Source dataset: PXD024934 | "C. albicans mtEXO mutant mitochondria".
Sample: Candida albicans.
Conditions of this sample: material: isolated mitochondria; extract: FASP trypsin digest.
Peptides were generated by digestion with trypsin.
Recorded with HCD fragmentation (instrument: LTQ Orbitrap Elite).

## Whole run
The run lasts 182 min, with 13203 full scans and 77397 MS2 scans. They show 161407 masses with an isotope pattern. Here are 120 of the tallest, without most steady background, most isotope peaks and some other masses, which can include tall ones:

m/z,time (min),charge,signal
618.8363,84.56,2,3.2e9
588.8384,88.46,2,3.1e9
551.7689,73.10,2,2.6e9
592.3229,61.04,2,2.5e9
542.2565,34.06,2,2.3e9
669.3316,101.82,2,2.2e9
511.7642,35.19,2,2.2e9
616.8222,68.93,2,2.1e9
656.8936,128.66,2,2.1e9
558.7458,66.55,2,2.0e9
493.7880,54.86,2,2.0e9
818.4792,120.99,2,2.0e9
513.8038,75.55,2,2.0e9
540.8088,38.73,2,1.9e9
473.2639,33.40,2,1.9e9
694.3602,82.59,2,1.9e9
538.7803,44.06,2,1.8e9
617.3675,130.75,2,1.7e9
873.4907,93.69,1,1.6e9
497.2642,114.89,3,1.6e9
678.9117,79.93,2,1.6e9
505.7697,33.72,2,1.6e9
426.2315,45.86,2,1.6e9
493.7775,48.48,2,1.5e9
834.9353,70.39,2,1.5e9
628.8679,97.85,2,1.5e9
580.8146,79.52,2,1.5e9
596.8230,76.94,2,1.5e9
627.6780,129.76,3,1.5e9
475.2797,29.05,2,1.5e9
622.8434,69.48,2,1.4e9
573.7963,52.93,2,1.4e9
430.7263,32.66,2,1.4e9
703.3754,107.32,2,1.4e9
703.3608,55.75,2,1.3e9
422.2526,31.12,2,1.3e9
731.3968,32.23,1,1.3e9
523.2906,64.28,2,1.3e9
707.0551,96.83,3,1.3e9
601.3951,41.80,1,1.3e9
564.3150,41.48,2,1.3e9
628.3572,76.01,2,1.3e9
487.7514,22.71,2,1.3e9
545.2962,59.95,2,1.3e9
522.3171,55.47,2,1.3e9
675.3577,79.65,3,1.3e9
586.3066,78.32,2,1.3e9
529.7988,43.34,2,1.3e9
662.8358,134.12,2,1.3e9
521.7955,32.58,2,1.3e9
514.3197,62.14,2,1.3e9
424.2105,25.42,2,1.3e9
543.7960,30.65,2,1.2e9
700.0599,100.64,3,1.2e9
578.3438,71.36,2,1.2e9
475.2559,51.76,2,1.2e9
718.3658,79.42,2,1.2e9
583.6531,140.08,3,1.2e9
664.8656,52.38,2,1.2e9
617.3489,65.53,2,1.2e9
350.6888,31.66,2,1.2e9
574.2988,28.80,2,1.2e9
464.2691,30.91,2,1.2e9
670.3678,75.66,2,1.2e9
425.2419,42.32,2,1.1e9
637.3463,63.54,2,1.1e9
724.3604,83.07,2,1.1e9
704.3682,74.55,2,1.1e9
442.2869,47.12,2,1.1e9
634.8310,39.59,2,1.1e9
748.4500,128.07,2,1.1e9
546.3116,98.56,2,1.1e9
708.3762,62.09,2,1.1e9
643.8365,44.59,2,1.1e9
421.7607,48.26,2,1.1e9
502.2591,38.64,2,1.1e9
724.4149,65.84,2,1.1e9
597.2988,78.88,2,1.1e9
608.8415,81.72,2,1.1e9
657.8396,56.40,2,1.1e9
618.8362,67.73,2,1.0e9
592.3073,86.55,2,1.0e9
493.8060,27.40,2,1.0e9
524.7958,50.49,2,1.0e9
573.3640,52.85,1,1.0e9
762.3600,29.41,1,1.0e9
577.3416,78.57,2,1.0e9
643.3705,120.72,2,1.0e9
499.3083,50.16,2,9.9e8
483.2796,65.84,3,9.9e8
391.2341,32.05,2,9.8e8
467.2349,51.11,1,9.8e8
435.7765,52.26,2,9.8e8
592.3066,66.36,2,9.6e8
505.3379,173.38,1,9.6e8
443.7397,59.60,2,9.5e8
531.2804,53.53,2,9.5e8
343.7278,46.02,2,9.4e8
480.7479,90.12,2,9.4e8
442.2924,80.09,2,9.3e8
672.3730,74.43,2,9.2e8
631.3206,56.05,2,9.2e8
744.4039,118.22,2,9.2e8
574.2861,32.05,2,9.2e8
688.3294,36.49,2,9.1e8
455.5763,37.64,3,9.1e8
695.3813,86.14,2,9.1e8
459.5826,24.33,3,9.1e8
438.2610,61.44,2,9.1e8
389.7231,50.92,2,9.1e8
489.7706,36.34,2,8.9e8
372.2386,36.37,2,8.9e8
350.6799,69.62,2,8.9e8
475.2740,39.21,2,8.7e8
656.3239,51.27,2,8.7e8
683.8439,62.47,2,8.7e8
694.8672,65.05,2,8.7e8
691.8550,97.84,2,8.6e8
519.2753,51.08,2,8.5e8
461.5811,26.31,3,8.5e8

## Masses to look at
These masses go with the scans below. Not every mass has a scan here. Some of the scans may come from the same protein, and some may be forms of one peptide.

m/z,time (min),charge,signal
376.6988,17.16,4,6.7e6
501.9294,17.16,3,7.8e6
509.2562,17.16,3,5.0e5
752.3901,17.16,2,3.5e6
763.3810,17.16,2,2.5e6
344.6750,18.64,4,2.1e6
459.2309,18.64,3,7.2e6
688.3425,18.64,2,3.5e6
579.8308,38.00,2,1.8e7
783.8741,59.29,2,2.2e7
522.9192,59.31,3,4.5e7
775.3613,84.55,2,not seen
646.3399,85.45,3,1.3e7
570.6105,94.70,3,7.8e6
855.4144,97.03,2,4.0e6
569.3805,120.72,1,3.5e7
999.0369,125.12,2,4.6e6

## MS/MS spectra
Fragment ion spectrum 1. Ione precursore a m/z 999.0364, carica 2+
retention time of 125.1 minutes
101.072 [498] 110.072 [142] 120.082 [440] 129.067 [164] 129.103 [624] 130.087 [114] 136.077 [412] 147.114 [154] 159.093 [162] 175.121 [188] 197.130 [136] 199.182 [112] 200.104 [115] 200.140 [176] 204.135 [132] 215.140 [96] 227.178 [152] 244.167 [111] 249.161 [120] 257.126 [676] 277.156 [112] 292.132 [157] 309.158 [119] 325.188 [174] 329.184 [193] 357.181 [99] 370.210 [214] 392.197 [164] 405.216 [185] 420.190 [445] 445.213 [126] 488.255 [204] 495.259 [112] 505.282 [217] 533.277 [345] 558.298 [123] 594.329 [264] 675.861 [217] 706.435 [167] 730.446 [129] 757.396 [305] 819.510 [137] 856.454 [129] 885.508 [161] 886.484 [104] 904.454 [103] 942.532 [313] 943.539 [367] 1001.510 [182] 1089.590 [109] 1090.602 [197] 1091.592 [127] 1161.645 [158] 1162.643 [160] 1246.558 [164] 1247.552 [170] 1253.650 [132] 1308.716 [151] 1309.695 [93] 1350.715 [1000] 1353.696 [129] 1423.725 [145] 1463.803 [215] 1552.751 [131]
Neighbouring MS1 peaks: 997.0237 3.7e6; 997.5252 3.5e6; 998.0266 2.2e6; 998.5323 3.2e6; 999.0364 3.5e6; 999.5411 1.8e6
Plausible peptides:
* GAQYILPPNSVVYFGSVGK picked at isotope +1: high
Source protein: Adenosine kinase (ADO1, A0A1D8PQ26)
What each peak is:
101.072 [498] [a2] 110.072 [142] [?] 120.082 [440] [immonium F] 129.067 [164] [b2] 129.103 [624] [y1-18] 130.087 [114] [y1-17] 136.077 [412] [immonium Y] 147.114 [154] [y1] 159.093 [162] [?] 175.121 [188] [?] 197.130 [136] [?] 199.182 [112] [IL-28 internal] 200.104 [115] [AQ internal] 200.140 [176] [?] 204.135 [132] [y2] 215.140 [96] [?] 227.178 [152] [IL internal] 244.167 [111] [?] 249.161 [120] [YI-28 internal] 257.126 [676] [b3] 277.156 [112] [YI internal] 292.132 [157] [QY internal] 309.158 [119] [PPN internal] 325.188 [174] [?] 329.184 [193] [?] 357.181 [99] [?] 370.210 [214] [?] 392.197 [164] [a4] 405.216 [185] [QYI internal] 420.190 [445] [b4] 445.213 [126] [?] 488.255 [204] [?] 495.259 [112] [PPNSV internal] 505.282 [217] [a5] 533.277 [345] [b5] 558.298 [123] [?] 594.329 [264] [y6] 675.861 [217] [y13^2+] 706.435 [167] [?] 730.446 [129] [?] 757.396 [305] [y7] 819.510 [137] [?] 856.454 [129] [y8] 885.508 [161] [?] 886.484 [104] [?] 904.454 [103] [?] 942.532 [313] [?] 943.539 [367] [?] 1001.510 [182] [?] 1089.590 [109] [?] 1090.602 [197] [?] 1091.592 [127] [?] 1161.645 [158] [?] 1162.643 [160] [?] 1246.558 [164] [?] 1247.552 [170] [?] 1253.650 [132] [y12] 1308.716 [151] [?] 1309.695 [93] [?] 1350.715 [1000] [y13] 1353.696 [129] [?] 1423.725 [145] [?] 1463.803 [215] [y14] 1552.751 [131] [?]

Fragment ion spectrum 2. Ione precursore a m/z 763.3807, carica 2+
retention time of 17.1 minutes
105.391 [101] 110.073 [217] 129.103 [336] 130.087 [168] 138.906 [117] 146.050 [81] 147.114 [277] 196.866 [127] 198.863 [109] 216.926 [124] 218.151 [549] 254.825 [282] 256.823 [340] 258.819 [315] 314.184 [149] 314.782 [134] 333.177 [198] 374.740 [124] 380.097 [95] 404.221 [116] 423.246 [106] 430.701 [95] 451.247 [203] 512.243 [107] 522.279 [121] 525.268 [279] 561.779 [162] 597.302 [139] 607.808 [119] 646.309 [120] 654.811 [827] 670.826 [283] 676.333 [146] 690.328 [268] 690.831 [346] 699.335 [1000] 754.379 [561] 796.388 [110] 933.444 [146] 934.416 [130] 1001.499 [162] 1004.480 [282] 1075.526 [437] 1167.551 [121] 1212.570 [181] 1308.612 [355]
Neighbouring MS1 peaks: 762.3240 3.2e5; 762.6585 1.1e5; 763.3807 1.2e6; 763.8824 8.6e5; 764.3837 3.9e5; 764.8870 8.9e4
Plausible peptides:
* KGGAHAAHAAEVADAK with a sodium ion in place of a proton (+21.982 Da) (unlocalised): fairly high
Source protein: Small ribosomal subunit protein eS8 (RPS8A, Q59T44)
What each peak is:
105.391 [101] [?] 110.073 [217] [immonium H] 129.103 [336] [y1-18] 130.087 [168] [y1-17] 138.906 [117] [?] 146.050 [81] [?] 147.114 [277] [y1] 196.866 [127] [?] 198.863 [109] [?] 216.926 [124] [?] 218.151 [549] [y2] 254.825 [282] [?] 256.823 [340] [?] 258.819 [315] [?] 314.184 [149] [b4] 314.782 [134] [?] 333.177 [198] [y3] 374.740 [124] [?] 380.097 [95] [?] 404.221 [116] [y4] 423.246 [106] [a5] 430.701 [95] [?] 451.247 [203] [b5] 512.243 [107] [b11^2+] 522.279 [121] [b6] 525.268 [279] [?] 561.779 [162] [b12^2+] 597.302 [139] [b13^2+] 607.808 [119] [?] 646.309 [120] [?] 654.811 [827] [b14^2+] 670.826 [283] [y14^2+] 676.333 [146] [?] 690.328 [268] [b15^2+] 690.831 [346] [y15-17^2+] 699.335 [1000] [y15^2+] 754.379 [561] [p-18^2+] 796.388 [110] [y8] 933.444 [146] [y9] 934.416 [130] [?] 1001.499 [162] [?] 1004.480 [282] [y10] 1075.526 [437] [y11] 1167.551 [121] [?] 1212.570 [181] [y12] 1308.612 [355] [b14]

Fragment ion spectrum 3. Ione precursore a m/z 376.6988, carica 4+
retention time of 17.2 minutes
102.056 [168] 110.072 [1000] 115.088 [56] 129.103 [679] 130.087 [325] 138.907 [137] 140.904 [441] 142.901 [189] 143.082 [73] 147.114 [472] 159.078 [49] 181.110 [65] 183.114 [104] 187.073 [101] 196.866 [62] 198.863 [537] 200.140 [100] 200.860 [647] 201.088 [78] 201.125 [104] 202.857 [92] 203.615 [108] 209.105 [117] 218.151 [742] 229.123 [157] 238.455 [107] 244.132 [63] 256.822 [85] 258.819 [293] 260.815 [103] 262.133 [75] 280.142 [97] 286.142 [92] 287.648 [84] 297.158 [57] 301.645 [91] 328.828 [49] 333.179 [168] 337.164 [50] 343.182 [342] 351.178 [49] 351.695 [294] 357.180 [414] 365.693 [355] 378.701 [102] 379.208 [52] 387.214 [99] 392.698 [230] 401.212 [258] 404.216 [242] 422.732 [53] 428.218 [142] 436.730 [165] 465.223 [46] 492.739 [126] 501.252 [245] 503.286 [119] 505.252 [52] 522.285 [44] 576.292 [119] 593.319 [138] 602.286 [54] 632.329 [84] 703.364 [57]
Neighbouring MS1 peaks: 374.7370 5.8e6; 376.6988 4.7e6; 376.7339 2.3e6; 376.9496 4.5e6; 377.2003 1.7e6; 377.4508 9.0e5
Against scan 2, the neutral mass is about 21.98 Da lighter. Recurring here: that scan's b6, y1, y2, y3 and y4. Moved by the same mass, divided by the ion's charge: scan 2's b11^2+ to 501.252.
Plausible peptides:
* KGGAHAAHAAEVADAK: high
Source protein: Small ribosomal subunit protein eS8 (RPS8A, Q59T44)
What each peak is:
102.056 [168] [immonium E] 110.072 [1000] [immonium H] 115.088 [56] [AA-28 internal] 129.103 [679] [y1-18] 130.087 [325] [y1-17] 138.907 [137] [?] 140.904 [441] [?] 142.901 [189] [?] 143.082 [73] [AA internal] 147.114 [472] [y1] 159.078 [49] [AD-28 internal] 181.110 [65] [AH-28 internal] 183.114 [104] [?] 187.073 [101] [AD internal] 196.866 [62] [?] 198.863 [537] [?] 200.140 [100] [y2-18] 200.860 [647] [?] 201.088 [78] [AE internal] 201.125 [104] [y2-17] 202.857 [92] [?] 203.615 [108] [?] 209.105 [117] [AH internal] 218.151 [742] [y2] 229.123 [157] [?] 238.455 [107] [?] 244.132 [63] [b8^3+] 256.822 [85] [?] 258.819 [293] [?] 260.815 [103] [?] 262.133 [75] [?] 280.142 [97] [AHA internal] 286.142 [92] [VAD internal] 287.648 [84] [?] 297.158 [57] [?] 301.645 [91] [?] 328.828 [49] [?] 333.179 [168] [y3] 337.164 [50] [GAHA internal] 343.182 [342] [y7-18^2+] 351.178 [49] [AHAA internal] 351.695 [294] [?] 357.180 [414] [b8-17^2+] 365.693 [355] [b8^2+] 378.701 [102] [y8-18^2+] 379.208 [52] [?] 387.214 [99] [?] 392.698 [230] [b9-17^2+] 401.212 [258] [b9^2+] 404.216 [242] [y4] 422.732 [53] [?] 428.218 [142] [b10-17^2+] 436.730 [165] [b10^2+] 465.223 [46] [?] 492.739 [126] [b11-17^2+] 501.252 [245] [b11^2+] 503.286 [119] [y5] 505.252 [52] [b6-17] 522.285 [44] [b6] 576.292 [119] [b7-17] 593.319 [138] [b7] 602.286 [54] [?] 632.329 [84] [y6] 703.364 [57] [y7]

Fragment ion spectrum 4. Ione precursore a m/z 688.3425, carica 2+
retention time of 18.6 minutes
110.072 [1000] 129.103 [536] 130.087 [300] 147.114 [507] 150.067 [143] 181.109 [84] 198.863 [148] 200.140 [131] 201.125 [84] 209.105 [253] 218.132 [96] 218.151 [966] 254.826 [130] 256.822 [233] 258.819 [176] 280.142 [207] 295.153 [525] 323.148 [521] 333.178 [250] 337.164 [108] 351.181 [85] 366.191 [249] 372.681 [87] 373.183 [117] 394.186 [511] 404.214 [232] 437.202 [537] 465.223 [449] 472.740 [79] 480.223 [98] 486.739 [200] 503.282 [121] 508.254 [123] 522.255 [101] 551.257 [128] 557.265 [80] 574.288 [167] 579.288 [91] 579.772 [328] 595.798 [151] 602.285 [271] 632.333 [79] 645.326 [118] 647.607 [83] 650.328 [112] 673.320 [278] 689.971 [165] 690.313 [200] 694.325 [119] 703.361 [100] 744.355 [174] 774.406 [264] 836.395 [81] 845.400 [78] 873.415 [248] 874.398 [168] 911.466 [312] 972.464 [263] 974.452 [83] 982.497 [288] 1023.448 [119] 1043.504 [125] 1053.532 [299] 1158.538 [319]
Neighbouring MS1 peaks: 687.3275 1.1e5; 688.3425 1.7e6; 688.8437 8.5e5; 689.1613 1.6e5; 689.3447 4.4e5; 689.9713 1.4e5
Compared with scan 3, the neutral mass is about 128.10 Da lighter. Shared peaks include scan 3's y1, y2, y3, y4, y5, y6 and y7. Moved by the same mass, divided by the ion's charge: scan 3's b6 to 394.186 (b5 here), b7 to 465.223 (b6 here), b9^2+ to 337.164 (b8^2+ here), b10^2+ to 372.681 (b9^2+ here), b11^2+ to 437.202 (b10^2+ here).
Plausible peptides:
* GGAHAAHAAEVADAK: high
Source protein: Small ribosomal subunit protein eS8 (RPS8A, Q59T44)
What each peak is:
110.072 [1000] [immonium H] 129.103 [536] [y1-18] 130.087 [300] [y1-17] 147.114 [507] [y1] 150.067 [143] [?] 181.109 [84] [AH-28 internal] 198.863 [148] [?] 200.140 [131] [y2-18] 201.125 [84] [y2-17] 209.105 [253] [AH internal] 218.132 [96] [?] 218.151 [966] [y2] 254.826 [130] [?] 256.822 [233] [?] 258.819 [176] [?] 280.142 [207] [AHA internal] 295.153 [525] [a4] 323.148 [521] [b4] 333.178 [250] [y3] 337.164 [108] [b8^2+] 351.181 [85] [AHAA internal] 366.191 [249] [a5] 372.681 [87] [b9^2+] 373.183 [117] [?] 394.186 [511] [b5] 404.214 [232] [y4] 437.202 [537] [b10^2+] 465.223 [449] [b6] 472.740 [79] [?] 480.223 [98] [?] 486.739 [200] [b11^2+] 503.282 [121] [y5] 508.254 [123] [?] 522.255 [101] [b12^2+] 551.257 [128] [?] 557.265 [80] [?] 574.288 [167] [a7] 579.288 [91] [?] 579.772 [328] [b13^2+] 595.798 [151] [y12^2+] 602.285 [271] [b7] 632.333 [79] [y6] 645.326 [118] [a8] 647.607 [83] [?] 650.328 [112] [?] 673.320 [278] [b8] 689.971 [165] [?] 690.313 [200] [?] 694.325 [119] [?] 703.361 [100] [y7] 744.355 [174] [b9] 774.406 [264] [y8] 836.395 [81] [?] 845.400 [78] [a10] 873.415 [248] [b10] 874.398 [168] [?] 911.466 [312] [y9] 972.464 [263] [b11] 974.452 [83] [?] 982.497 [288] [y10] 1023.448 [119] [?] 1043.504 [125] [b12] 1053.532 [299] [y11] 1158.538 [319] [b13]

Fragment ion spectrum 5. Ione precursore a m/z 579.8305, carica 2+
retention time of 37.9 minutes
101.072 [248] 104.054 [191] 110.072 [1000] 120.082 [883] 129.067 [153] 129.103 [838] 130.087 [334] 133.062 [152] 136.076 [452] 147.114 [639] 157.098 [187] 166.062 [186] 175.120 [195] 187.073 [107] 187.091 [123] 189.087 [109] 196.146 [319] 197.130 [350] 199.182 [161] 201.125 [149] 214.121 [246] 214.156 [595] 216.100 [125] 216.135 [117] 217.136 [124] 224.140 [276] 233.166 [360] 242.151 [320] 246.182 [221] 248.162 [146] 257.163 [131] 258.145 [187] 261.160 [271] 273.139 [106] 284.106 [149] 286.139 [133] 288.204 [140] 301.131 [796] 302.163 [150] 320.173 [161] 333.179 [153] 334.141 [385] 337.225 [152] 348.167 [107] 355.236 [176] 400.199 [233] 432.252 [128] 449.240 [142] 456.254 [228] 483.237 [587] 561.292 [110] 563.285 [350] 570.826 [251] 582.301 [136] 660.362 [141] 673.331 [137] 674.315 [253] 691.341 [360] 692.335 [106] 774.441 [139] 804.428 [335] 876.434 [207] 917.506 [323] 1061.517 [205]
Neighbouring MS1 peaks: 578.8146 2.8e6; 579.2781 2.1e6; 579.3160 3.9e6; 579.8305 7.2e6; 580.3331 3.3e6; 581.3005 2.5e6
Plausible peptides:
* QLLIQNSNTK: high
Source protein: Uncharacterized protein (CAALFM_C401970WA, Q5AMQ1)
What each peak is:
101.072 [248] [a1] 104.054 [191] [?] 110.072 [1000] [?] 120.082 [883] [?] 129.067 [153] [?] 129.103 [838] [y1-18] 130.087 [334] [y1-17] 133.062 [152] [?] 136.076 [452] [?] 147.114 [639] [y1] 157.098 [187] [?] 166.062 [186] [?] 175.120 [195] [?] 187.073 [107] [?] 187.091 [123] [?] 189.087 [109] [?] 196.146 [319] [?] 197.130 [350] [?] 199.182 [161] [?] 201.125 [149] [?] 214.121 [246] [?] 214.156 [595] [a2] 216.100 [125] [?] 216.135 [117] [?] 217.136 [124] [?] 224.140 [276] [b2-18] 233.166 [360] [?] 242.151 [320] [b2] 246.182 [221] [?] 248.162 [146] [y2] 257.163 [131] [?] 258.145 [187] [?] 261.160 [271] [?] 273.139 [106] [y5-18^2+] 284.106 [149] [?] 286.139 [133] [?] 288.204 [140] [?] 301.131 [796] [?] 302.163 [150] [?] 320.173 [161] [?] 333.179 [153] [?] 334.141 [385] [?] 337.225 [152] [b3-18] 348.167 [107] [?] 355.236 [176] [b3] 400.199 [233] [?] 432.252 [128] [?] 449.240 [142] [y4] 456.254 [228] [?] 483.237 [587] [?] 561.292 [110] [?] 563.285 [350] [y5] 570.826 [251] [p-18^2+] 582.301 [136] [?] 660.362 [141] [?] 673.331 [137] [y6-18] 674.315 [253] [y6-17] 691.341 [360] [y6] 692.335 [106] [?] 774.441 [139] [?] 804.428 [335] [y7] 876.434 [207] [?] 917.506 [323] [y8] 1061.517 [205] [?]

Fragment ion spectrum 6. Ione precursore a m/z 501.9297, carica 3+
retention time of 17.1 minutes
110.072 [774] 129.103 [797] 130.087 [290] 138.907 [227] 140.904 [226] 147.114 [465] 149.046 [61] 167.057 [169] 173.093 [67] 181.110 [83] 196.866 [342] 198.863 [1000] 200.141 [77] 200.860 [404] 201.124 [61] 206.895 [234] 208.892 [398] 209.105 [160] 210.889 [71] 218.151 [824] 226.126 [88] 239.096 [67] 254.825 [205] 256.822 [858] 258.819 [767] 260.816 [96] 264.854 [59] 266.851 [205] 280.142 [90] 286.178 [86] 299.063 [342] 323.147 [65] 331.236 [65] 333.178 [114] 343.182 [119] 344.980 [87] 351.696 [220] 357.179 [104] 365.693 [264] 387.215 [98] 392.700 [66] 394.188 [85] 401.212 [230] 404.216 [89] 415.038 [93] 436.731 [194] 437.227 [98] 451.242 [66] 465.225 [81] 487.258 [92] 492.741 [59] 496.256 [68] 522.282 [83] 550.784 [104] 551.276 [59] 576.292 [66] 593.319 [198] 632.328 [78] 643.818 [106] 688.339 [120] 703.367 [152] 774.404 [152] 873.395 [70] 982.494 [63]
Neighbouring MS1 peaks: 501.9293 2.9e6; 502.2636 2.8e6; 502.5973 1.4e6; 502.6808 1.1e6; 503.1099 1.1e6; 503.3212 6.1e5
The same neutral mass as scan 3, in a different charge state and at about the same time. The peaks in common include that scan's b9^2+, b10^2+, y1, y2, y3, y4, y6 and y7.
Plausible peptides:
* KGGAHAAHAAEVADAK: high
Source protein: Small ribosomal subunit protein eS8 (RPS8A, Q59T44)
What each peak is:
110.072 [774] [immonium H] 129.103 [797] [y1-18] 130.087 [290] [y1-17] 138.907 [227] [?] 140.904 [226] [?] 147.114 [465] [y1] 149.046 [61] [?] 167.057 [169] [?] 173.093 [67] [?] 181.110 [83] [?] 196.866 [342] [?] 198.863 [1000] [?] 200.141 [77] [y2-18] 200.860 [404] [?] 201.124 [61] [y2-17] 206.895 [234] [?] 208.892 [398] [?] 209.105 [160] [?] 210.889 [71] [?] 218.151 [824] [y2] 226.126 [88] [b5^2+] 239.096 [67] [?] 254.825 [205] [?] 256.822 [858] [?] 258.819 [767] [?] 260.816 [96] [?] 264.854 [59] [?] 266.851 [205] [?] 280.142 [90] [AHA internal] 286.178 [86] [?] 299.063 [342] [?] 323.147 [65] [GGAH internal] 331.236 [65] [?] 333.178 [114] [y3] 343.182 [119] [y7-18^2+] 344.980 [87] [?] 351.696 [220] [?] 357.179 [104] [b8-17^2+] 365.693 [264] [b8^2+] 387.215 [98] [?] 392.700 [66] [b9-17^2+] 394.188 [85] [?] 401.212 [230] [b9^2+] 404.216 [89] [y4] 415.038 [93] [?] 436.731 [194] [b10^2+] 437.227 [98] [?] 451.242 [66] [b5] 465.225 [81] [?] 487.258 [92] [?] 492.741 [59] [b11-17^2+] 496.256 [68] [p-17^3+] 522.282 [83] [b6] 550.784 [104] [b12^2+] 551.276 [59] [?] 576.292 [66] [b7-17] 593.319 [198] [b7] 632.328 [78] [y6] 643.818 [106] [b14^2+] 688.339 [120] [y15^2+] 703.367 [152] [y7] 774.404 [152] [y8] 873.395 [70] [?] 982.494 [63] [y10]

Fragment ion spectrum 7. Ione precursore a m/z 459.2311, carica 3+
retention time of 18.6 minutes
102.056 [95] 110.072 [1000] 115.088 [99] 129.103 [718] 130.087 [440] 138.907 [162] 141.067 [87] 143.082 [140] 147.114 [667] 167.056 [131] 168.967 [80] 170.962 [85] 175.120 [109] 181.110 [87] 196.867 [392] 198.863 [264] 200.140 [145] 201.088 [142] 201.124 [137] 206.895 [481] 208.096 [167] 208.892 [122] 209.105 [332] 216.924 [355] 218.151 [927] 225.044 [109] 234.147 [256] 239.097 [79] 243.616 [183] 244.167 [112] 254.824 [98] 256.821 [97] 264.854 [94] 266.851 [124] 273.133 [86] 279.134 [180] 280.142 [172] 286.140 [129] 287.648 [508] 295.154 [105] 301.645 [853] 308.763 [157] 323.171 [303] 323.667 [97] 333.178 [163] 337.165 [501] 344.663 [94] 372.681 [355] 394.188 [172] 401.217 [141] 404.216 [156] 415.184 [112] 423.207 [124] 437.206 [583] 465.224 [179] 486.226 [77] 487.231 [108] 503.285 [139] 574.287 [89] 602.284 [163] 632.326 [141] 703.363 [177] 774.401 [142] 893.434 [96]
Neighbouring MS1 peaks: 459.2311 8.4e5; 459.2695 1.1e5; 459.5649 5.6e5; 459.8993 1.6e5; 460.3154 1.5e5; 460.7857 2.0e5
Same neutral mass as scan 4, in a different charge state and at about the same time. Recurring here: that scan's y1, y2, y3, y4, y5, y6, y7 and y8.
Plausible peptides:
* GGAHAAHAAEVADAK: high
Source protein: Small ribosomal subunit protein eS8 (RPS8A, Q59T44)
What each peak is:
102.056 [95] [immonium E] 110.072 [1000] [immonium H] 115.088 [99] [AA-28 internal] 129.103 [718] [y1-18] 130.087 [440] [y1-17] 138.907 [162] [?] 141.067 [87] [?] 143.082 [140] [AA internal] 147.114 [667] [y1] 167.056 [131] [?] 168.967 [80] [?] 170.962 [85] [?] 175.120 [109] [?] 181.110 [87] [AH-28 internal] 196.867 [392] [?] 198.863 [264] [?] 200.140 [145] [y2-18] 201.088 [142] [AE internal] 201.124 [137] [y2-17] 206.895 [481] [?] 208.096 [167] [?] 208.892 [122] [?] 209.105 [332] [AH internal] 216.924 [355] [?] 218.151 [927] [y2] 225.044 [109] [?] 234.147 [256] [?] 239.097 [79] [?] 243.616 [183] [?] 244.167 [112] [?] 254.824 [98] [?] 256.821 [97] [?] 264.854 [94] [?] 266.851 [124] [?] 273.133 [86] [?] 279.134 [180] [?] 280.142 [172] [AHA internal] 286.140 [129] [VAD internal] 287.648 [508] [?] 295.154 [105] [?] 301.645 [853] [b7^2+] 308.763 [157] [?] 323.171 [303] [?] 323.667 [97] [?] 333.178 [163] [y3] 337.165 [501] [b8^2+] 344.663 [94] [?] 372.681 [355] [b9^2+] 394.188 [172] [b5] 401.217 [141] [?] 404.216 [156] [y4] 415.184 [112] [EVAD internal] 423.207 [124] [?] 437.206 [583] [b10^2+] 465.224 [179] [b6] 486.226 [77] [?] 487.231 [108] [?] 503.285 [139] [y5] 574.287 [89] [a7] 602.284 [163] [b7] 632.326 [141] [y6] 703.363 [177] [y7] 774.401 [142] [y8] 893.434 [96] [?]

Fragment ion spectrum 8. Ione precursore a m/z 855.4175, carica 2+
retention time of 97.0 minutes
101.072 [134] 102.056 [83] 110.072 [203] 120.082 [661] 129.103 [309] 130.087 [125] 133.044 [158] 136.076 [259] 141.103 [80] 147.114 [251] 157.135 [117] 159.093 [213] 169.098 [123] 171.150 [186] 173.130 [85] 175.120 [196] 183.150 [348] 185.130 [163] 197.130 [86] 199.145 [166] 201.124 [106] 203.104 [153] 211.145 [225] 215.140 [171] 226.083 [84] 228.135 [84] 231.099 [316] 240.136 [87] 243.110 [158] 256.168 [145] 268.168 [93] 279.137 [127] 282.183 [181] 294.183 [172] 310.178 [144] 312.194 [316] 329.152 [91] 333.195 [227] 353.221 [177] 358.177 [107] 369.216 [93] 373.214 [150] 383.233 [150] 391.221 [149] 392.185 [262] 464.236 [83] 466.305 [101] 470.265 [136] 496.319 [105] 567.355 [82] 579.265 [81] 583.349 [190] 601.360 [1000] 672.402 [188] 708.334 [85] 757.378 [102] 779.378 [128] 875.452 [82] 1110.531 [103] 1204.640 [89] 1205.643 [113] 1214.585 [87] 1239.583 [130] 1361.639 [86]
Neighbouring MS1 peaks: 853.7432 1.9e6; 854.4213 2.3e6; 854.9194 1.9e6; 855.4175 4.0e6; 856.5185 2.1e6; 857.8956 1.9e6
Plausible peptides:
* SGAAAIESAVDSQFGSGR: low
Source protein: Small ribosomal subunit protein eS8 (RPS8A, Q59T44), if the peptide is right
What each peak is:
101.072 [134] [immonium Q] 102.056 [83] [immonium E] 110.072 [203] [?] 120.082 [661] [immonium F] 129.103 [309] [?] 130.087 [125] [?] 133.044 [158] [?] 136.076 [259] [?] 141.103 [80] [?] 147.114 [251] [?] 157.135 [117] [?] 159.093 [213] [?] 169.098 [123] [?] 171.150 [186] [?] 173.130 [85] [?] 175.120 [196] [y1] 183.150 [348] [?] 185.130 [163] [?] 197.130 [86] [?] 199.145 [166] [?] 201.124 [106] [?] 203.104 [153] [?] 211.145 [225] [?] 215.140 [171] [?] 226.083 [84] [?] 228.135 [84] [?] 231.099 [316] [?] 240.136 [87] [?] 243.110 [158] [?] 256.168 [145] [?] 268.168 [93] [?] 279.137 [127] [?] 282.183 [181] [?] 294.183 [172] [?] 310.178 [144] [?] 312.194 [316] [?] 329.152 [91] [?] 333.195 [227] [?] 353.221 [177] [?] 358.177 [107] [b5] 369.216 [93] [?] 373.214 [150] [?] 383.233 [150] [?] 391.221 [149] [?] 392.185 [262] [?] 464.236 [83] [?] 466.305 [101] [?] 470.265 [136] [?] 496.319 [105] [?] 567.355 [82] [?] 579.265 [81] [?] 583.349 [190] [?] 601.360 [1000] [?] 672.402 [188] [?] 708.334 [85] [?] 757.378 [102] [?] 779.378 [128] [?] 875.452 [82] [?] 1110.531 [103] [y11] 1204.640 [89] [?] 1205.643 [113] [?] 1214.585 [87] [?] 1239.583 [130] [y12] 1361.639 [86] [?]

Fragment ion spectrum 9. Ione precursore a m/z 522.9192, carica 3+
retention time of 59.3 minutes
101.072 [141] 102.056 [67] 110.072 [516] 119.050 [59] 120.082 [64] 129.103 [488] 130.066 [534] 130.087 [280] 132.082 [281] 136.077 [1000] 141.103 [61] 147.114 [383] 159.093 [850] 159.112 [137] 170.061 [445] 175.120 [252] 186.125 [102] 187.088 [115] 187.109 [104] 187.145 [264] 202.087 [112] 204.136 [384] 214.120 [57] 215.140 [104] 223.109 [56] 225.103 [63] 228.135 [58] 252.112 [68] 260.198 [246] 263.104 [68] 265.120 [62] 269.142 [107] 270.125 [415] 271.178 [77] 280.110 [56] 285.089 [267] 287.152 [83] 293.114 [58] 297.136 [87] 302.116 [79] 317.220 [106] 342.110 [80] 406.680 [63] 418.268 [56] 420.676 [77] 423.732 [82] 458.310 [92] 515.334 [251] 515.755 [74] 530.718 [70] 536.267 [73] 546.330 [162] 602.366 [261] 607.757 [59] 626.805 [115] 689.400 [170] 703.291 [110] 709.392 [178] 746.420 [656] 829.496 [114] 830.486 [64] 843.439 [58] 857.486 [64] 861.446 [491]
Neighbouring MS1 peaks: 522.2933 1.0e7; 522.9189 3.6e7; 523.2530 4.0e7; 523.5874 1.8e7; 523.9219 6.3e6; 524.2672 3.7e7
Plausible peptides:
* QWYENHYGATLGK: high
Source protein: Small ribosomal subunit protein eS8 (RPS8A, Q59T44)
What each peak is:
101.072 [141] [a1] 102.056 [67] [immonium E] 110.072 [516] [immonium H] 119.050 [59] [?] 120.082 [64] [?] 129.103 [488] [y1-18] 130.066 [534] [?] 130.087 [280] [y1-17] 132.082 [281] [?] 136.077 [1000] [immonium Y] 141.103 [61] [?] 147.114 [383] [y1] 159.093 [850] [immonium W] 159.112 [137] [y3^2+] 170.061 [445] [?] 175.120 [252] [?] 186.125 [102] [y2-18] 187.088 [115] [?] 187.109 [104] [y2-17] 187.145 [264] [TL-28 internal] 202.087 [112] [?] 204.136 [384] [y2] 214.120 [57] [?] 215.140 [104] [TL internal] 223.109 [56] [?] 225.103 [63] [?] 228.135 [58] [?] 252.112 [68] [NH internal] 260.198 [246] [?] 263.104 [68] [?] 265.120 [62] [YE-28 internal] 269.142 [107] [?] 270.125 [415] [?] 271.178 [77] [?] 280.110 [56] [?] 285.089 [267] [?] 287.152 [83] [a2] 293.114 [58] [YE internal] 297.136 [87] [b2-18] 302.116 [79] [?] 317.220 [106] [y3] 342.110 [80] [?] 406.680 [63] [?] 418.268 [56] [y4] 420.676 [77] [b6-18^2+] 423.732 [82] [y8^2+] 458.310 [92] [?] 515.334 [251] [?] 515.755 [74] [?] 530.718 [70] [b8-18^2+] 536.267 [73] [y10-18^2+] 546.330 [162] [y6] 602.366 [261] [?] 607.757 [59] [?] 626.805 [115] [y11^2+] 689.400 [170] [?] 703.291 [110] [b5-18] 709.392 [178] [y7] 746.420 [656] [?] 829.496 [114] [?] 830.486 [64] [?] 843.439 [58] [?] 857.486 [64] [?] 861.446 [491] [?]

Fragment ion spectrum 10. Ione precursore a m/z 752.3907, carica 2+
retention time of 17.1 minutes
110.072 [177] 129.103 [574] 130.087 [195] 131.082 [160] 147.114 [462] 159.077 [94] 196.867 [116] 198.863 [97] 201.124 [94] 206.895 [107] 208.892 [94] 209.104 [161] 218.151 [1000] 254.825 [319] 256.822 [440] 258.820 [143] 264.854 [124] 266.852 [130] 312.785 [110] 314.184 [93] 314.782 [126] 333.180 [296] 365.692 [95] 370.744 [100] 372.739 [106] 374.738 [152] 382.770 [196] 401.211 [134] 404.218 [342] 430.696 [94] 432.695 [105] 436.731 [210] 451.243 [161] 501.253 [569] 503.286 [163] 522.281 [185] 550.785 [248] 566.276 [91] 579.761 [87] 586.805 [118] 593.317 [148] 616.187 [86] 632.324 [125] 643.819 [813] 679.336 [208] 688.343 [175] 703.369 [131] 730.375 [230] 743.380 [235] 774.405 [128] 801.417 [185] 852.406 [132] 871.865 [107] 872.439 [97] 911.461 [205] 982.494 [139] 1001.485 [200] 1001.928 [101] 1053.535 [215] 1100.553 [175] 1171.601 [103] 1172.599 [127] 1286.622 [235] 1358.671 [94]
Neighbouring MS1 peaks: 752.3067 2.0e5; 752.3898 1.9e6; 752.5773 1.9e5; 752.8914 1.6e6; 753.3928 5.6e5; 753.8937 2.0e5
Same neutral mass as scan 6, in a different charge state and at about the same time. Shared peaks include that scan's y2, y3, y4, y6, y7, y8, y10 and y15^2+.
Plausible peptides:
* KGGAHAAHAAEVADAK: high
Source protein: Small ribosomal subunit protein eS8 (RPS8A, Q59T44)
What each peak is:
110.072 [177] [immonium H] 129.103 [574] [y1-18] 130.087 [195] [y1-17] 131.082 [160] [?] 147.114 [462] [y1] 159.077 [94] [?] 196.867 [116] [?] 198.863 [97] [?] 201.124 [94] [y2-17] 206.895 [107] [?] 208.892 [94] [?] 209.104 [161] [AH internal] 218.151 [1000] [y2] 254.825 [319] [?] 256.822 [440] [?] 258.820 [143] [?] 264.854 [124] [?] 266.852 [130] [?] 312.785 [110] [?] 314.184 [93] [b4] 314.782 [126] [?] 333.180 [296] [y3] 365.692 [95] [b8^2+] 370.744 [100] [?] 372.739 [106] [?] 374.738 [152] [?] 382.770 [196] [?] 401.211 [134] [b9^2+] 404.218 [342] [y4] 430.696 [94] [?] 432.695 [105] [?] 436.731 [210] [b10^2+] 451.243 [161] [b5] 501.253 [569] [b11^2+] 503.286 [163] [y5] 522.281 [185] [b6] 550.785 [248] [b12^2+] 566.276 [91] [?] 579.761 [87] [?] 586.805 [118] [y12-18^2+] 593.317 [148] [b7] 616.187 [86] [?] 632.324 [125] [y6] 643.819 [813] [b14^2+] 679.336 [208] [b15^2+] 688.343 [175] [y15^2+] 703.369 [131] [y7] 730.375 [230] [b8] 743.380 [235] [p-18^2+] 774.405 [128] [y8] 801.417 [185] [b9] 852.406 [132] [?] 871.865 [107] [?] 872.439 [97] [b10] 911.461 [205] [y9] 982.494 [139] [y10] 1001.485 [200] [b11] 1001.928 [101] [?] 1053.535 [215] [y11] 1100.553 [175] [b12] 1171.601 [103] [b13] 1172.599 [127] [y12-18] 1286.622 [235] [b14] 1358.671 [94] [y15-17]

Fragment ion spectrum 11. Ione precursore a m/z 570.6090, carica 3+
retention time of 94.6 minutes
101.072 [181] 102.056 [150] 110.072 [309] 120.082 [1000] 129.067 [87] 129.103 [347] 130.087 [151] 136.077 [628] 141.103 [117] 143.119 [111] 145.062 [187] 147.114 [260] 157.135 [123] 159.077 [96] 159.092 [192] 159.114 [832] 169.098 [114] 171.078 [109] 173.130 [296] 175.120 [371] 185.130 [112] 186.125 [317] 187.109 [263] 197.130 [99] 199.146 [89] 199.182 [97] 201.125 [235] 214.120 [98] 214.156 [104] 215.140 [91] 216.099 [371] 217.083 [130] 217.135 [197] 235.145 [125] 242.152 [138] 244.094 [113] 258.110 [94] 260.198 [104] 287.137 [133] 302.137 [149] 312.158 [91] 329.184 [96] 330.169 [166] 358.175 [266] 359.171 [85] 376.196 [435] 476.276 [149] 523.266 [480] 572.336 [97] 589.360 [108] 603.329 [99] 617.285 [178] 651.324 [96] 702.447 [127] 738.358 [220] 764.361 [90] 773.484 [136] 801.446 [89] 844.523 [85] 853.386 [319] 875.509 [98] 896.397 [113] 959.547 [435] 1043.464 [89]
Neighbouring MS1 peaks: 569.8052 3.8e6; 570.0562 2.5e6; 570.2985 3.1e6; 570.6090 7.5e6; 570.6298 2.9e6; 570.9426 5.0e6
Plausible peptides:
* SGAAAIESAVDSQFGSGR: high
Source protein: Small ribosomal subunit protein eS8 (RPS8A, Q59T44)
What each peak is:
101.072 [181] [immonium Q] 102.056 [150] [immonium E] 110.072 [309] [?] 120.082 [1000] [immonium F] 129.067 [87] [?] 129.103 [347] [?] 130.087 [151] [?] 136.077 [628] [?] 141.103 [117] [?] 143.119 [111] [?] 145.062 [187] [b2] 147.114 [260] [?] 157.135 [123] [?] 159.077 [96] [?] 159.092 [192] [?] 159.114 [832] [?] 169.098 [114] [?] 171.078 [109] [?] 173.130 [296] [?] 175.120 [371] [y1] 185.130 [112] [?] 186.125 [317] [?] 187.109 [263] [?] 197.130 [99] [?] 199.146 [89] [?] 199.182 [97] [?] 201.125 [235] [?] 214.120 [98] [AAA internal] 214.156 [104] [?] 215.140 [91] [?] 216.099 [371] [b3] 217.083 [130] [?] 217.135 [197] [?] 235.145 [125] [?] 242.152 [138] [?] 244.094 [113] [?] 258.110 [94] [?] 260.198 [104] [?] 287.137 [133] [b4] 302.137 [149] [VDS internal] 312.158 [91] [IES-18 internal] 329.184 [96] [?] 330.169 [166] [IES internal] 358.175 [266] [b5] 359.171 [85] [y4-17] 376.196 [435] [y4] 476.276 [149] [?] 523.266 [480] [y5] 572.336 [97] [?] 589.360 [108] [?] 603.329 [99] [?] 617.285 [178] [?] 651.324 [96] [y6] 702.447 [127] [?] 738.358 [220] [y7] 764.361 [90] [?] 773.484 [136] [?] 801.446 [89] [?] 844.523 [85] [?] 853.386 [319] [y8] 875.509 [98] [?] 896.397 [113] [?] 959.547 [435] [?] 1043.464 [89] [?]

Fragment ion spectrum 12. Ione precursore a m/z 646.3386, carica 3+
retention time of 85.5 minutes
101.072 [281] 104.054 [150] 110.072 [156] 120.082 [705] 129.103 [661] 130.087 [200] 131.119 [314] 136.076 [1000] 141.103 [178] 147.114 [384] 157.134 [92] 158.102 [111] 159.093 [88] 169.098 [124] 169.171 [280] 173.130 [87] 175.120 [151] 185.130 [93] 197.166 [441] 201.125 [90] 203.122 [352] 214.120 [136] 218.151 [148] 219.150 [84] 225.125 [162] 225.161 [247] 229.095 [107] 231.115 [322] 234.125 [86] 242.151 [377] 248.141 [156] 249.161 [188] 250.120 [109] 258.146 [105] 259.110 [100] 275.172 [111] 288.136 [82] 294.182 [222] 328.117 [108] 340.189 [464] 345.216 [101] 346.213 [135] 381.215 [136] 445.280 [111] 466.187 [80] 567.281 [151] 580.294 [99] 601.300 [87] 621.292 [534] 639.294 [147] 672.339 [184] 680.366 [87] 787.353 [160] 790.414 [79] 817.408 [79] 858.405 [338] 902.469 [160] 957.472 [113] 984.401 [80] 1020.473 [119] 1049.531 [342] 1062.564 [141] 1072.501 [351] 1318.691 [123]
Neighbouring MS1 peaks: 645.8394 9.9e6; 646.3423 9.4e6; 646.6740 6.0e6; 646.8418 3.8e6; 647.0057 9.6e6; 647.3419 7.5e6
Plausible peptides:
* VNNYKPWLNQLYEQK: high
Source protein: Uncharacterized protein (CAALFM_C401970WA, Q5AMQ1)
What each peak is:
101.072 [281] [immonium Q] 104.054 [150] [?] 110.072 [156] [?] 120.082 [705] [?] 129.103 [661] [y1-18] 130.087 [200] [y1-17] 131.119 [314] [?] 136.076 [1000] [immonium Y] 141.103 [178] [?] 147.114 [384] [y1] 157.134 [92] [?] 158.102 [111] [?] 159.093 [88] [immonium W] 169.098 [124] [?] 169.171 [280] [?] 173.130 [87] [?] 175.120 [151] [?] 185.130 [93] [?] 197.166 [441] [?] 201.125 [90] [?] 203.122 [352] [?] 214.120 [136] [b2] 218.151 [148] [?] 219.150 [84] [?] 225.125 [162] [?] 225.161 [247] [?] 229.095 [107] [?] 231.115 [322] [?] 234.125 [86] [?] 242.151 [377] [?] 248.141 [156] [?] 249.161 [188] [?] 250.120 [109] [?] 258.146 [105] [y2-17] 259.110 [100] [?] 275.172 [111] [y2] 288.136 [82] [?] 294.182 [222] [?] 328.117 [108] [?] 340.189 [464] [?] 345.216 [101] [?] 346.213 [135] [?] 381.215 [136] [?] 445.280 [111] [?] 466.187 [80] [?] 567.281 [151] [y4] 580.294 [99] [?] 601.300 [87] [?] 621.292 [534] [?] 639.294 [147] [?] 672.339 [184] [?] 680.366 [87] [y5] 787.353 [160] [?] 790.414 [79] [y6-18] 817.408 [79] [?] 858.405 [338] [?] 902.469 [160] [?] 957.472 [113] [?] 984.401 [80] [?] 1020.473 [119] [?] 1049.531 [342] [?] 1062.564 [141] [?] 1072.501 [351] [?] 1318.691 [123] [y10]
Probably mixed in: IQFGGDEVVQAK, charge 2, m/z 645.84; its peaks: y2 (218.151), b2 (242.151), y3 (346.213), y4 (445.280), y9 (902.469), y10 (1049.531)

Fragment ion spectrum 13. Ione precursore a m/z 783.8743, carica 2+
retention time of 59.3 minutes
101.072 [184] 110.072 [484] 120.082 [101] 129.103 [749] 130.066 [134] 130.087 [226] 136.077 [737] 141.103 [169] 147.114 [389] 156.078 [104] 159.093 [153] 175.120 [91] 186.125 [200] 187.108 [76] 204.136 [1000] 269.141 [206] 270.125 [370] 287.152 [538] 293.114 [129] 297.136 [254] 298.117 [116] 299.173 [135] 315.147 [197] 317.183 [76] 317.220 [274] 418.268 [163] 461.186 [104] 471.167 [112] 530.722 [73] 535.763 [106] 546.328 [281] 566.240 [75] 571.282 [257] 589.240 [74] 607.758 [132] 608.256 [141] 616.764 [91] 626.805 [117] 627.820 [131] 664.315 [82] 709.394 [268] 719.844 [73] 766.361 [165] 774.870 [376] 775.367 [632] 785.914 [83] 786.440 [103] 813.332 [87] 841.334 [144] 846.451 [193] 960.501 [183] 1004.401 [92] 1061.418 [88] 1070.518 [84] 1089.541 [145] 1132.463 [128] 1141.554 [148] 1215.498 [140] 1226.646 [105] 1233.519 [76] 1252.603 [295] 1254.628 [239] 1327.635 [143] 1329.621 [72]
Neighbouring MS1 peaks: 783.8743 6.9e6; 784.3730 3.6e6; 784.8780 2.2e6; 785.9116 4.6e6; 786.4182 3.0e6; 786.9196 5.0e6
Same neutral mass as scan 9, at another charge and at about the same time. The peaks in common include scan 9's y1, y2, y3, y4, y6, y7 and y11^2+.
Plausible peptides:
* QWYENHYGATLGK: high
Source protein: Small ribosomal subunit protein eS8 (RPS8A, Q59T44)
What each peak is:
101.072 [184] [a1] 110.072 [484] [immonium H] 120.082 [101] [?] 129.103 [749] [y1-18] 130.066 [134] [?] 130.087 [226] [y1-17] 136.077 [737] [immonium Y] 141.103 [169] [?] 147.114 [389] [y1] 156.078 [104] [?] 159.093 [153] [immonium W] 175.120 [91] [?] 186.125 [200] [y2-18] 187.108 [76] [y2-17] 204.136 [1000] [y2] 269.141 [206] [?] 270.125 [370] [?] 287.152 [538] [a2] 293.114 [129] [YE internal] 297.136 [254] [b2-18] 298.117 [116] [b2-17] 299.173 [135] [?] 315.147 [197] [b2] 317.183 [76] [?] 317.220 [274] [y3] 418.268 [163] [y4] 461.186 [104] [b3-17] 471.167 [112] [?] 530.722 [73] [b8-18^2+] 535.763 [106] [?] 546.328 [281] [y6] 566.240 [75] [b9-18^2+] 571.282 [257] [?] 589.240 [74] [b4-18] 607.758 [132] [?] 608.256 [141] [?] 616.764 [91] [b10-18^2+] 626.805 [117] [y11^2+] 627.820 [131] [?] 664.315 [82] [?] 709.394 [268] [y7] 719.844 [73] [y12^2+] 766.361 [165] [?] 774.870 [376] [p-18^2+] 775.367 [632] [p-17^2+] 785.914 [83] [?] 786.440 [103] [?] 813.332 [87] [?] 841.334 [144] [b6-17] 846.451 [193] [y8] 960.501 [183] [y9] 1004.401 [92] [b7-17] 1061.418 [88] [b8-17] 1070.518 [84] [?] 1089.541 [145] [y10] 1132.463 [128] [b9-17] 1141.554 [148] [?] 1215.498 [140] [?] 1226.646 [105] [?] 1233.519 [76] [?] 1252.603 [295] [y11] 1254.628 [239] [?] 1327.635 [143] [?] 1329.621 [72] [?]

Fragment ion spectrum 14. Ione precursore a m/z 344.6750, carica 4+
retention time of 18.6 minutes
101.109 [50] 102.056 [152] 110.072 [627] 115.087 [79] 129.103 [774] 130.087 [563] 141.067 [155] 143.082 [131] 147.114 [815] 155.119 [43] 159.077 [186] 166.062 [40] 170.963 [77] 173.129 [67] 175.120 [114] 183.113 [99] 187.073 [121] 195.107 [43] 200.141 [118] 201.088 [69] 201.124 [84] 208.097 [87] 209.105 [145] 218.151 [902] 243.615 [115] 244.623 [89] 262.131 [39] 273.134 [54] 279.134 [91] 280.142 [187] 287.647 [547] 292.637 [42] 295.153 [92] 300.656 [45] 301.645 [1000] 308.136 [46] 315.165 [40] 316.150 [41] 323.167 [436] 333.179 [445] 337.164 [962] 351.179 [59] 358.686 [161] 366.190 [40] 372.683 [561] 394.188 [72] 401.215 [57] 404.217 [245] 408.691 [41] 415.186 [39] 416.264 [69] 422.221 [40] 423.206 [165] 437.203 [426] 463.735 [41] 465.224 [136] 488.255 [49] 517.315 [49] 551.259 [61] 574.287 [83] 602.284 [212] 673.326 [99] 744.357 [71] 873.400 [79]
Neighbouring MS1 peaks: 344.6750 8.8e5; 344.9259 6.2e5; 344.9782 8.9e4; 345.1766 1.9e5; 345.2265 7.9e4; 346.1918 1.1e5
The same neutral mass as scan 4, in a different charge state and at about the same time. Shared peaks include scan 4's b9, b9^2+, b10, b10^2+, y1, y2, y3 and y4.
Plausible peptides:
* GGAHAAHAAEVADAK: high
Source protein: Small ribosomal subunit protein eS8 (RPS8A, Q59T44)
What each peak is:
101.109 [50] [immonium K] 102.056 [152] [immonium E] 110.072 [627] [immonium H] 115.087 [79] [AA-28 internal] 129.103 [774] [y1-18] 130.087 [563] [y1-17] 141.067 [155] [?] 143.082 [131] [AA internal] 147.114 [815] [y1] 155.119 [43] [?] 159.077 [186] [AD-28 internal] 166.062 [40] [?] 170.963 [77] [?] 173.129 [67] [?] 175.120 [114] [?] 183.113 [99] [?] 187.073 [121] [AD internal] 195.107 [43] [?] 200.141 [118] [y2-18] 201.088 [69] [AE internal] 201.124 [84] [y2-17] 208.097 [87] [?] 209.105 [145] [AH internal] 218.151 [902] [y2] 243.615 [115] [?] 244.623 [89] [?] 262.131 [39] [?] 273.134 [54] [?] 279.134 [91] [?] 280.142 [187] [AHA internal] 287.647 [547] [?] 292.637 [42] [b7-18^2+] 295.153 [92] [?] 300.656 [45] [?] 301.645 [1000] [b7^2+] 308.136 [46] [?] 315.165 [40] [y3-18] 316.150 [41] [y3-17] 323.167 [436] [?] 333.179 [445] [y3] 337.164 [962] [b8^2+] 351.179 [59] [AHAA internal] 358.686 [161] [?] 366.190 [40] [a5] 372.683 [561] [b9^2+] 394.188 [72] [b5] 401.215 [57] [?] 404.217 [245] [y4] 408.691 [41] [?] 415.186 [39] [EVAD internal] 416.264 [69] [?] 422.221 [40] [?] 423.206 [165] [?] 437.203 [426] [b10^2+] 463.735 [41] [?] 465.224 [136] [b6] 488.255 [49] [?] 517.315 [49] [?] 551.259 [61] [?] 574.287 [83] [a7] 602.284 [212] [b7] 673.326 [99] [b8] 744.357 [71] [b9] 873.400 [79] [b10]

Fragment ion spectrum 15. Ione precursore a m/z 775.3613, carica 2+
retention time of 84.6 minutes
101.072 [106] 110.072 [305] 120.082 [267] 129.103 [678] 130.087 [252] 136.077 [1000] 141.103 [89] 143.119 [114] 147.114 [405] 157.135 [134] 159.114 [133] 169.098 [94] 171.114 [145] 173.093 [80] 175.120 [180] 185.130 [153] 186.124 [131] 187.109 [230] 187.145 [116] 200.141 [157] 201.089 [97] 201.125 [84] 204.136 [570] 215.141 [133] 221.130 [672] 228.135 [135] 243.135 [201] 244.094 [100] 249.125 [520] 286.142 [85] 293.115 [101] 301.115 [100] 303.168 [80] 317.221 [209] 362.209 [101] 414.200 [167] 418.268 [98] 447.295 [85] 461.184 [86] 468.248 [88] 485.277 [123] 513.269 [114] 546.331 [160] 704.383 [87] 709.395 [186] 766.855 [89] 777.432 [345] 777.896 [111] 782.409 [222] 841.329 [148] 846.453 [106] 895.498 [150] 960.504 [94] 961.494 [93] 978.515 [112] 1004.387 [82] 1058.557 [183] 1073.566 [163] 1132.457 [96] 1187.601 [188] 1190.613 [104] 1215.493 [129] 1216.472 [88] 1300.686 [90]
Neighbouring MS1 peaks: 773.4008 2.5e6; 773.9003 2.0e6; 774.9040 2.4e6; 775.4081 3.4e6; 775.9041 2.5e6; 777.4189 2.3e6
Against scan 13, the neutral mass is about 17.03 Da lighter. The peaks in common include scan 13's y1, y2, y3, y4, y6, y7, y8 and y9.
Plausible peptides:
* (pyro)-QWYENHYGATLGK: high
Source protein: Small ribosomal subunit protein eS8 (RPS8A, Q59T44)
What each peak is:
101.072 [106] [immonium Q] 110.072 [305] [immonium H] 120.082 [267] [?] 129.103 [678] [y1-18] 130.087 [252] [y1-17] 136.077 [1000] [immonium Y] 141.103 [89] [?] 143.119 [114] [?] 147.114 [405] [y1] 157.135 [134] [?] 159.114 [133] [?] 169.098 [94] [?] 171.114 [145] [?] 173.093 [80] [?] 175.120 [180] [?] 185.130 [153] [?] 186.124 [131] [y2-18] 187.109 [230] [y2-17] 187.145 [116] [?] 200.141 [157] [?] 201.089 [97] [?] 201.125 [84] [?] 204.136 [570] [y2] 215.141 [133] [?] 221.130 [672] [?] 228.135 [135] [?] 243.135 [201] [?] 244.094 [100] [?] 249.125 [520] [?] 286.142 [85] [?] 293.115 [101] [?] 301.115 [100] [?] 303.168 [80] [?] 317.221 [209] [y3] 362.209 [101] [?] 414.200 [167] [?] 418.268 [98] [y4] 447.295 [85] [?] 461.184 [86] [b3] 468.248 [88] [?] 485.277 [123] [?] 513.269 [114] [?] 546.331 [160] [y6] 704.383 [87] [?] 709.395 [186] [y7] 766.855 [89] [p-17^2+] 777.432 [345] [?] 777.896 [111] [?] 782.409 [222] [?] 841.329 [148] [b6] 846.453 [106] [y8] 895.498 [150] [?] 960.504 [94] [y9] 961.494 [93] [?] 978.515 [112] [?] 1004.387 [82] [b7] 1058.557 [183] [?] 1073.566 [163] [?] 1132.457 [96] [b9] 1187.601 [188] [?] 1190.613 [104] [?] 1215.493 [129] [b10-18] 1216.472 [88] [b10-17] 1300.686 [90] [?]

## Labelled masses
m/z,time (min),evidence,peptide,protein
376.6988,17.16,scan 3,KGGAHAAHAAEVADAK,RPS8A
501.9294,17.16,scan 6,KGGAHAAHAAEVADAK,RPS8A
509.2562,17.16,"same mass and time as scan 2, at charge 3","KGGAHAAHAAEVADAK, carrying a sodium ion in place of a proton (+21.982 Da) at an undetermined site",RPS8A
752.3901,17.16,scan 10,KGGAHAAHAAEVADAK,RPS8A
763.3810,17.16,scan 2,"KGGAHAAHAAEVADAK and a sodium ion in place of a proton (+21.982 Da), position not fixed by the fragments",RPS8A
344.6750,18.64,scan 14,GGAHAAHAAEVADAK,RPS8A
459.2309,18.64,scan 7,GGAHAAHAAEVADAK,RPS8A
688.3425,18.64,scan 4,GGAHAAHAAEVADAK,RPS8A
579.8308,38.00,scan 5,QLLIQNSNTK,Uncharacterized protein (Q5AMQ1)
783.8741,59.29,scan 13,QWYENHYGATLGK,RPS8A
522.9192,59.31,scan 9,QWYENHYGATLGK,RPS8A
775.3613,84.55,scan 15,(pyro)-QWYENHYGATLGK,RPS8A
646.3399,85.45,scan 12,VNNYKPWLNQLYEQK,Uncharacterized protein (Q5AMQ1)
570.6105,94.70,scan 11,SGAAAIESAVDSQFGSGR,RPS8A
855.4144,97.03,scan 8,SGAAAIESAVDSQFGSGR (uncertain),"RPS8A, if the peptide is right"
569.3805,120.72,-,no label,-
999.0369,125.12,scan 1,GAQYILPPNSVVYFGSVGK picked at isotope +1,ADO1

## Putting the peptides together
- Scans 2, 3, 4, 6, 7, 9, 10, 11, 13, 14 and 15: 4 peptides of Small ribosomal subunit protein eS8 (RPS8A, Q59T44). These scans cover residues 111-123, 125-140 and 153-170 of its 206 residues. Scan 8 may belong here too.
- Scans 5 and 12: 2 peptides of Uncharacterized protein (CAALFM_C401970WA, Q5AMQ1). These scans cover residues 54-63 and 130-144 of its 437 residues.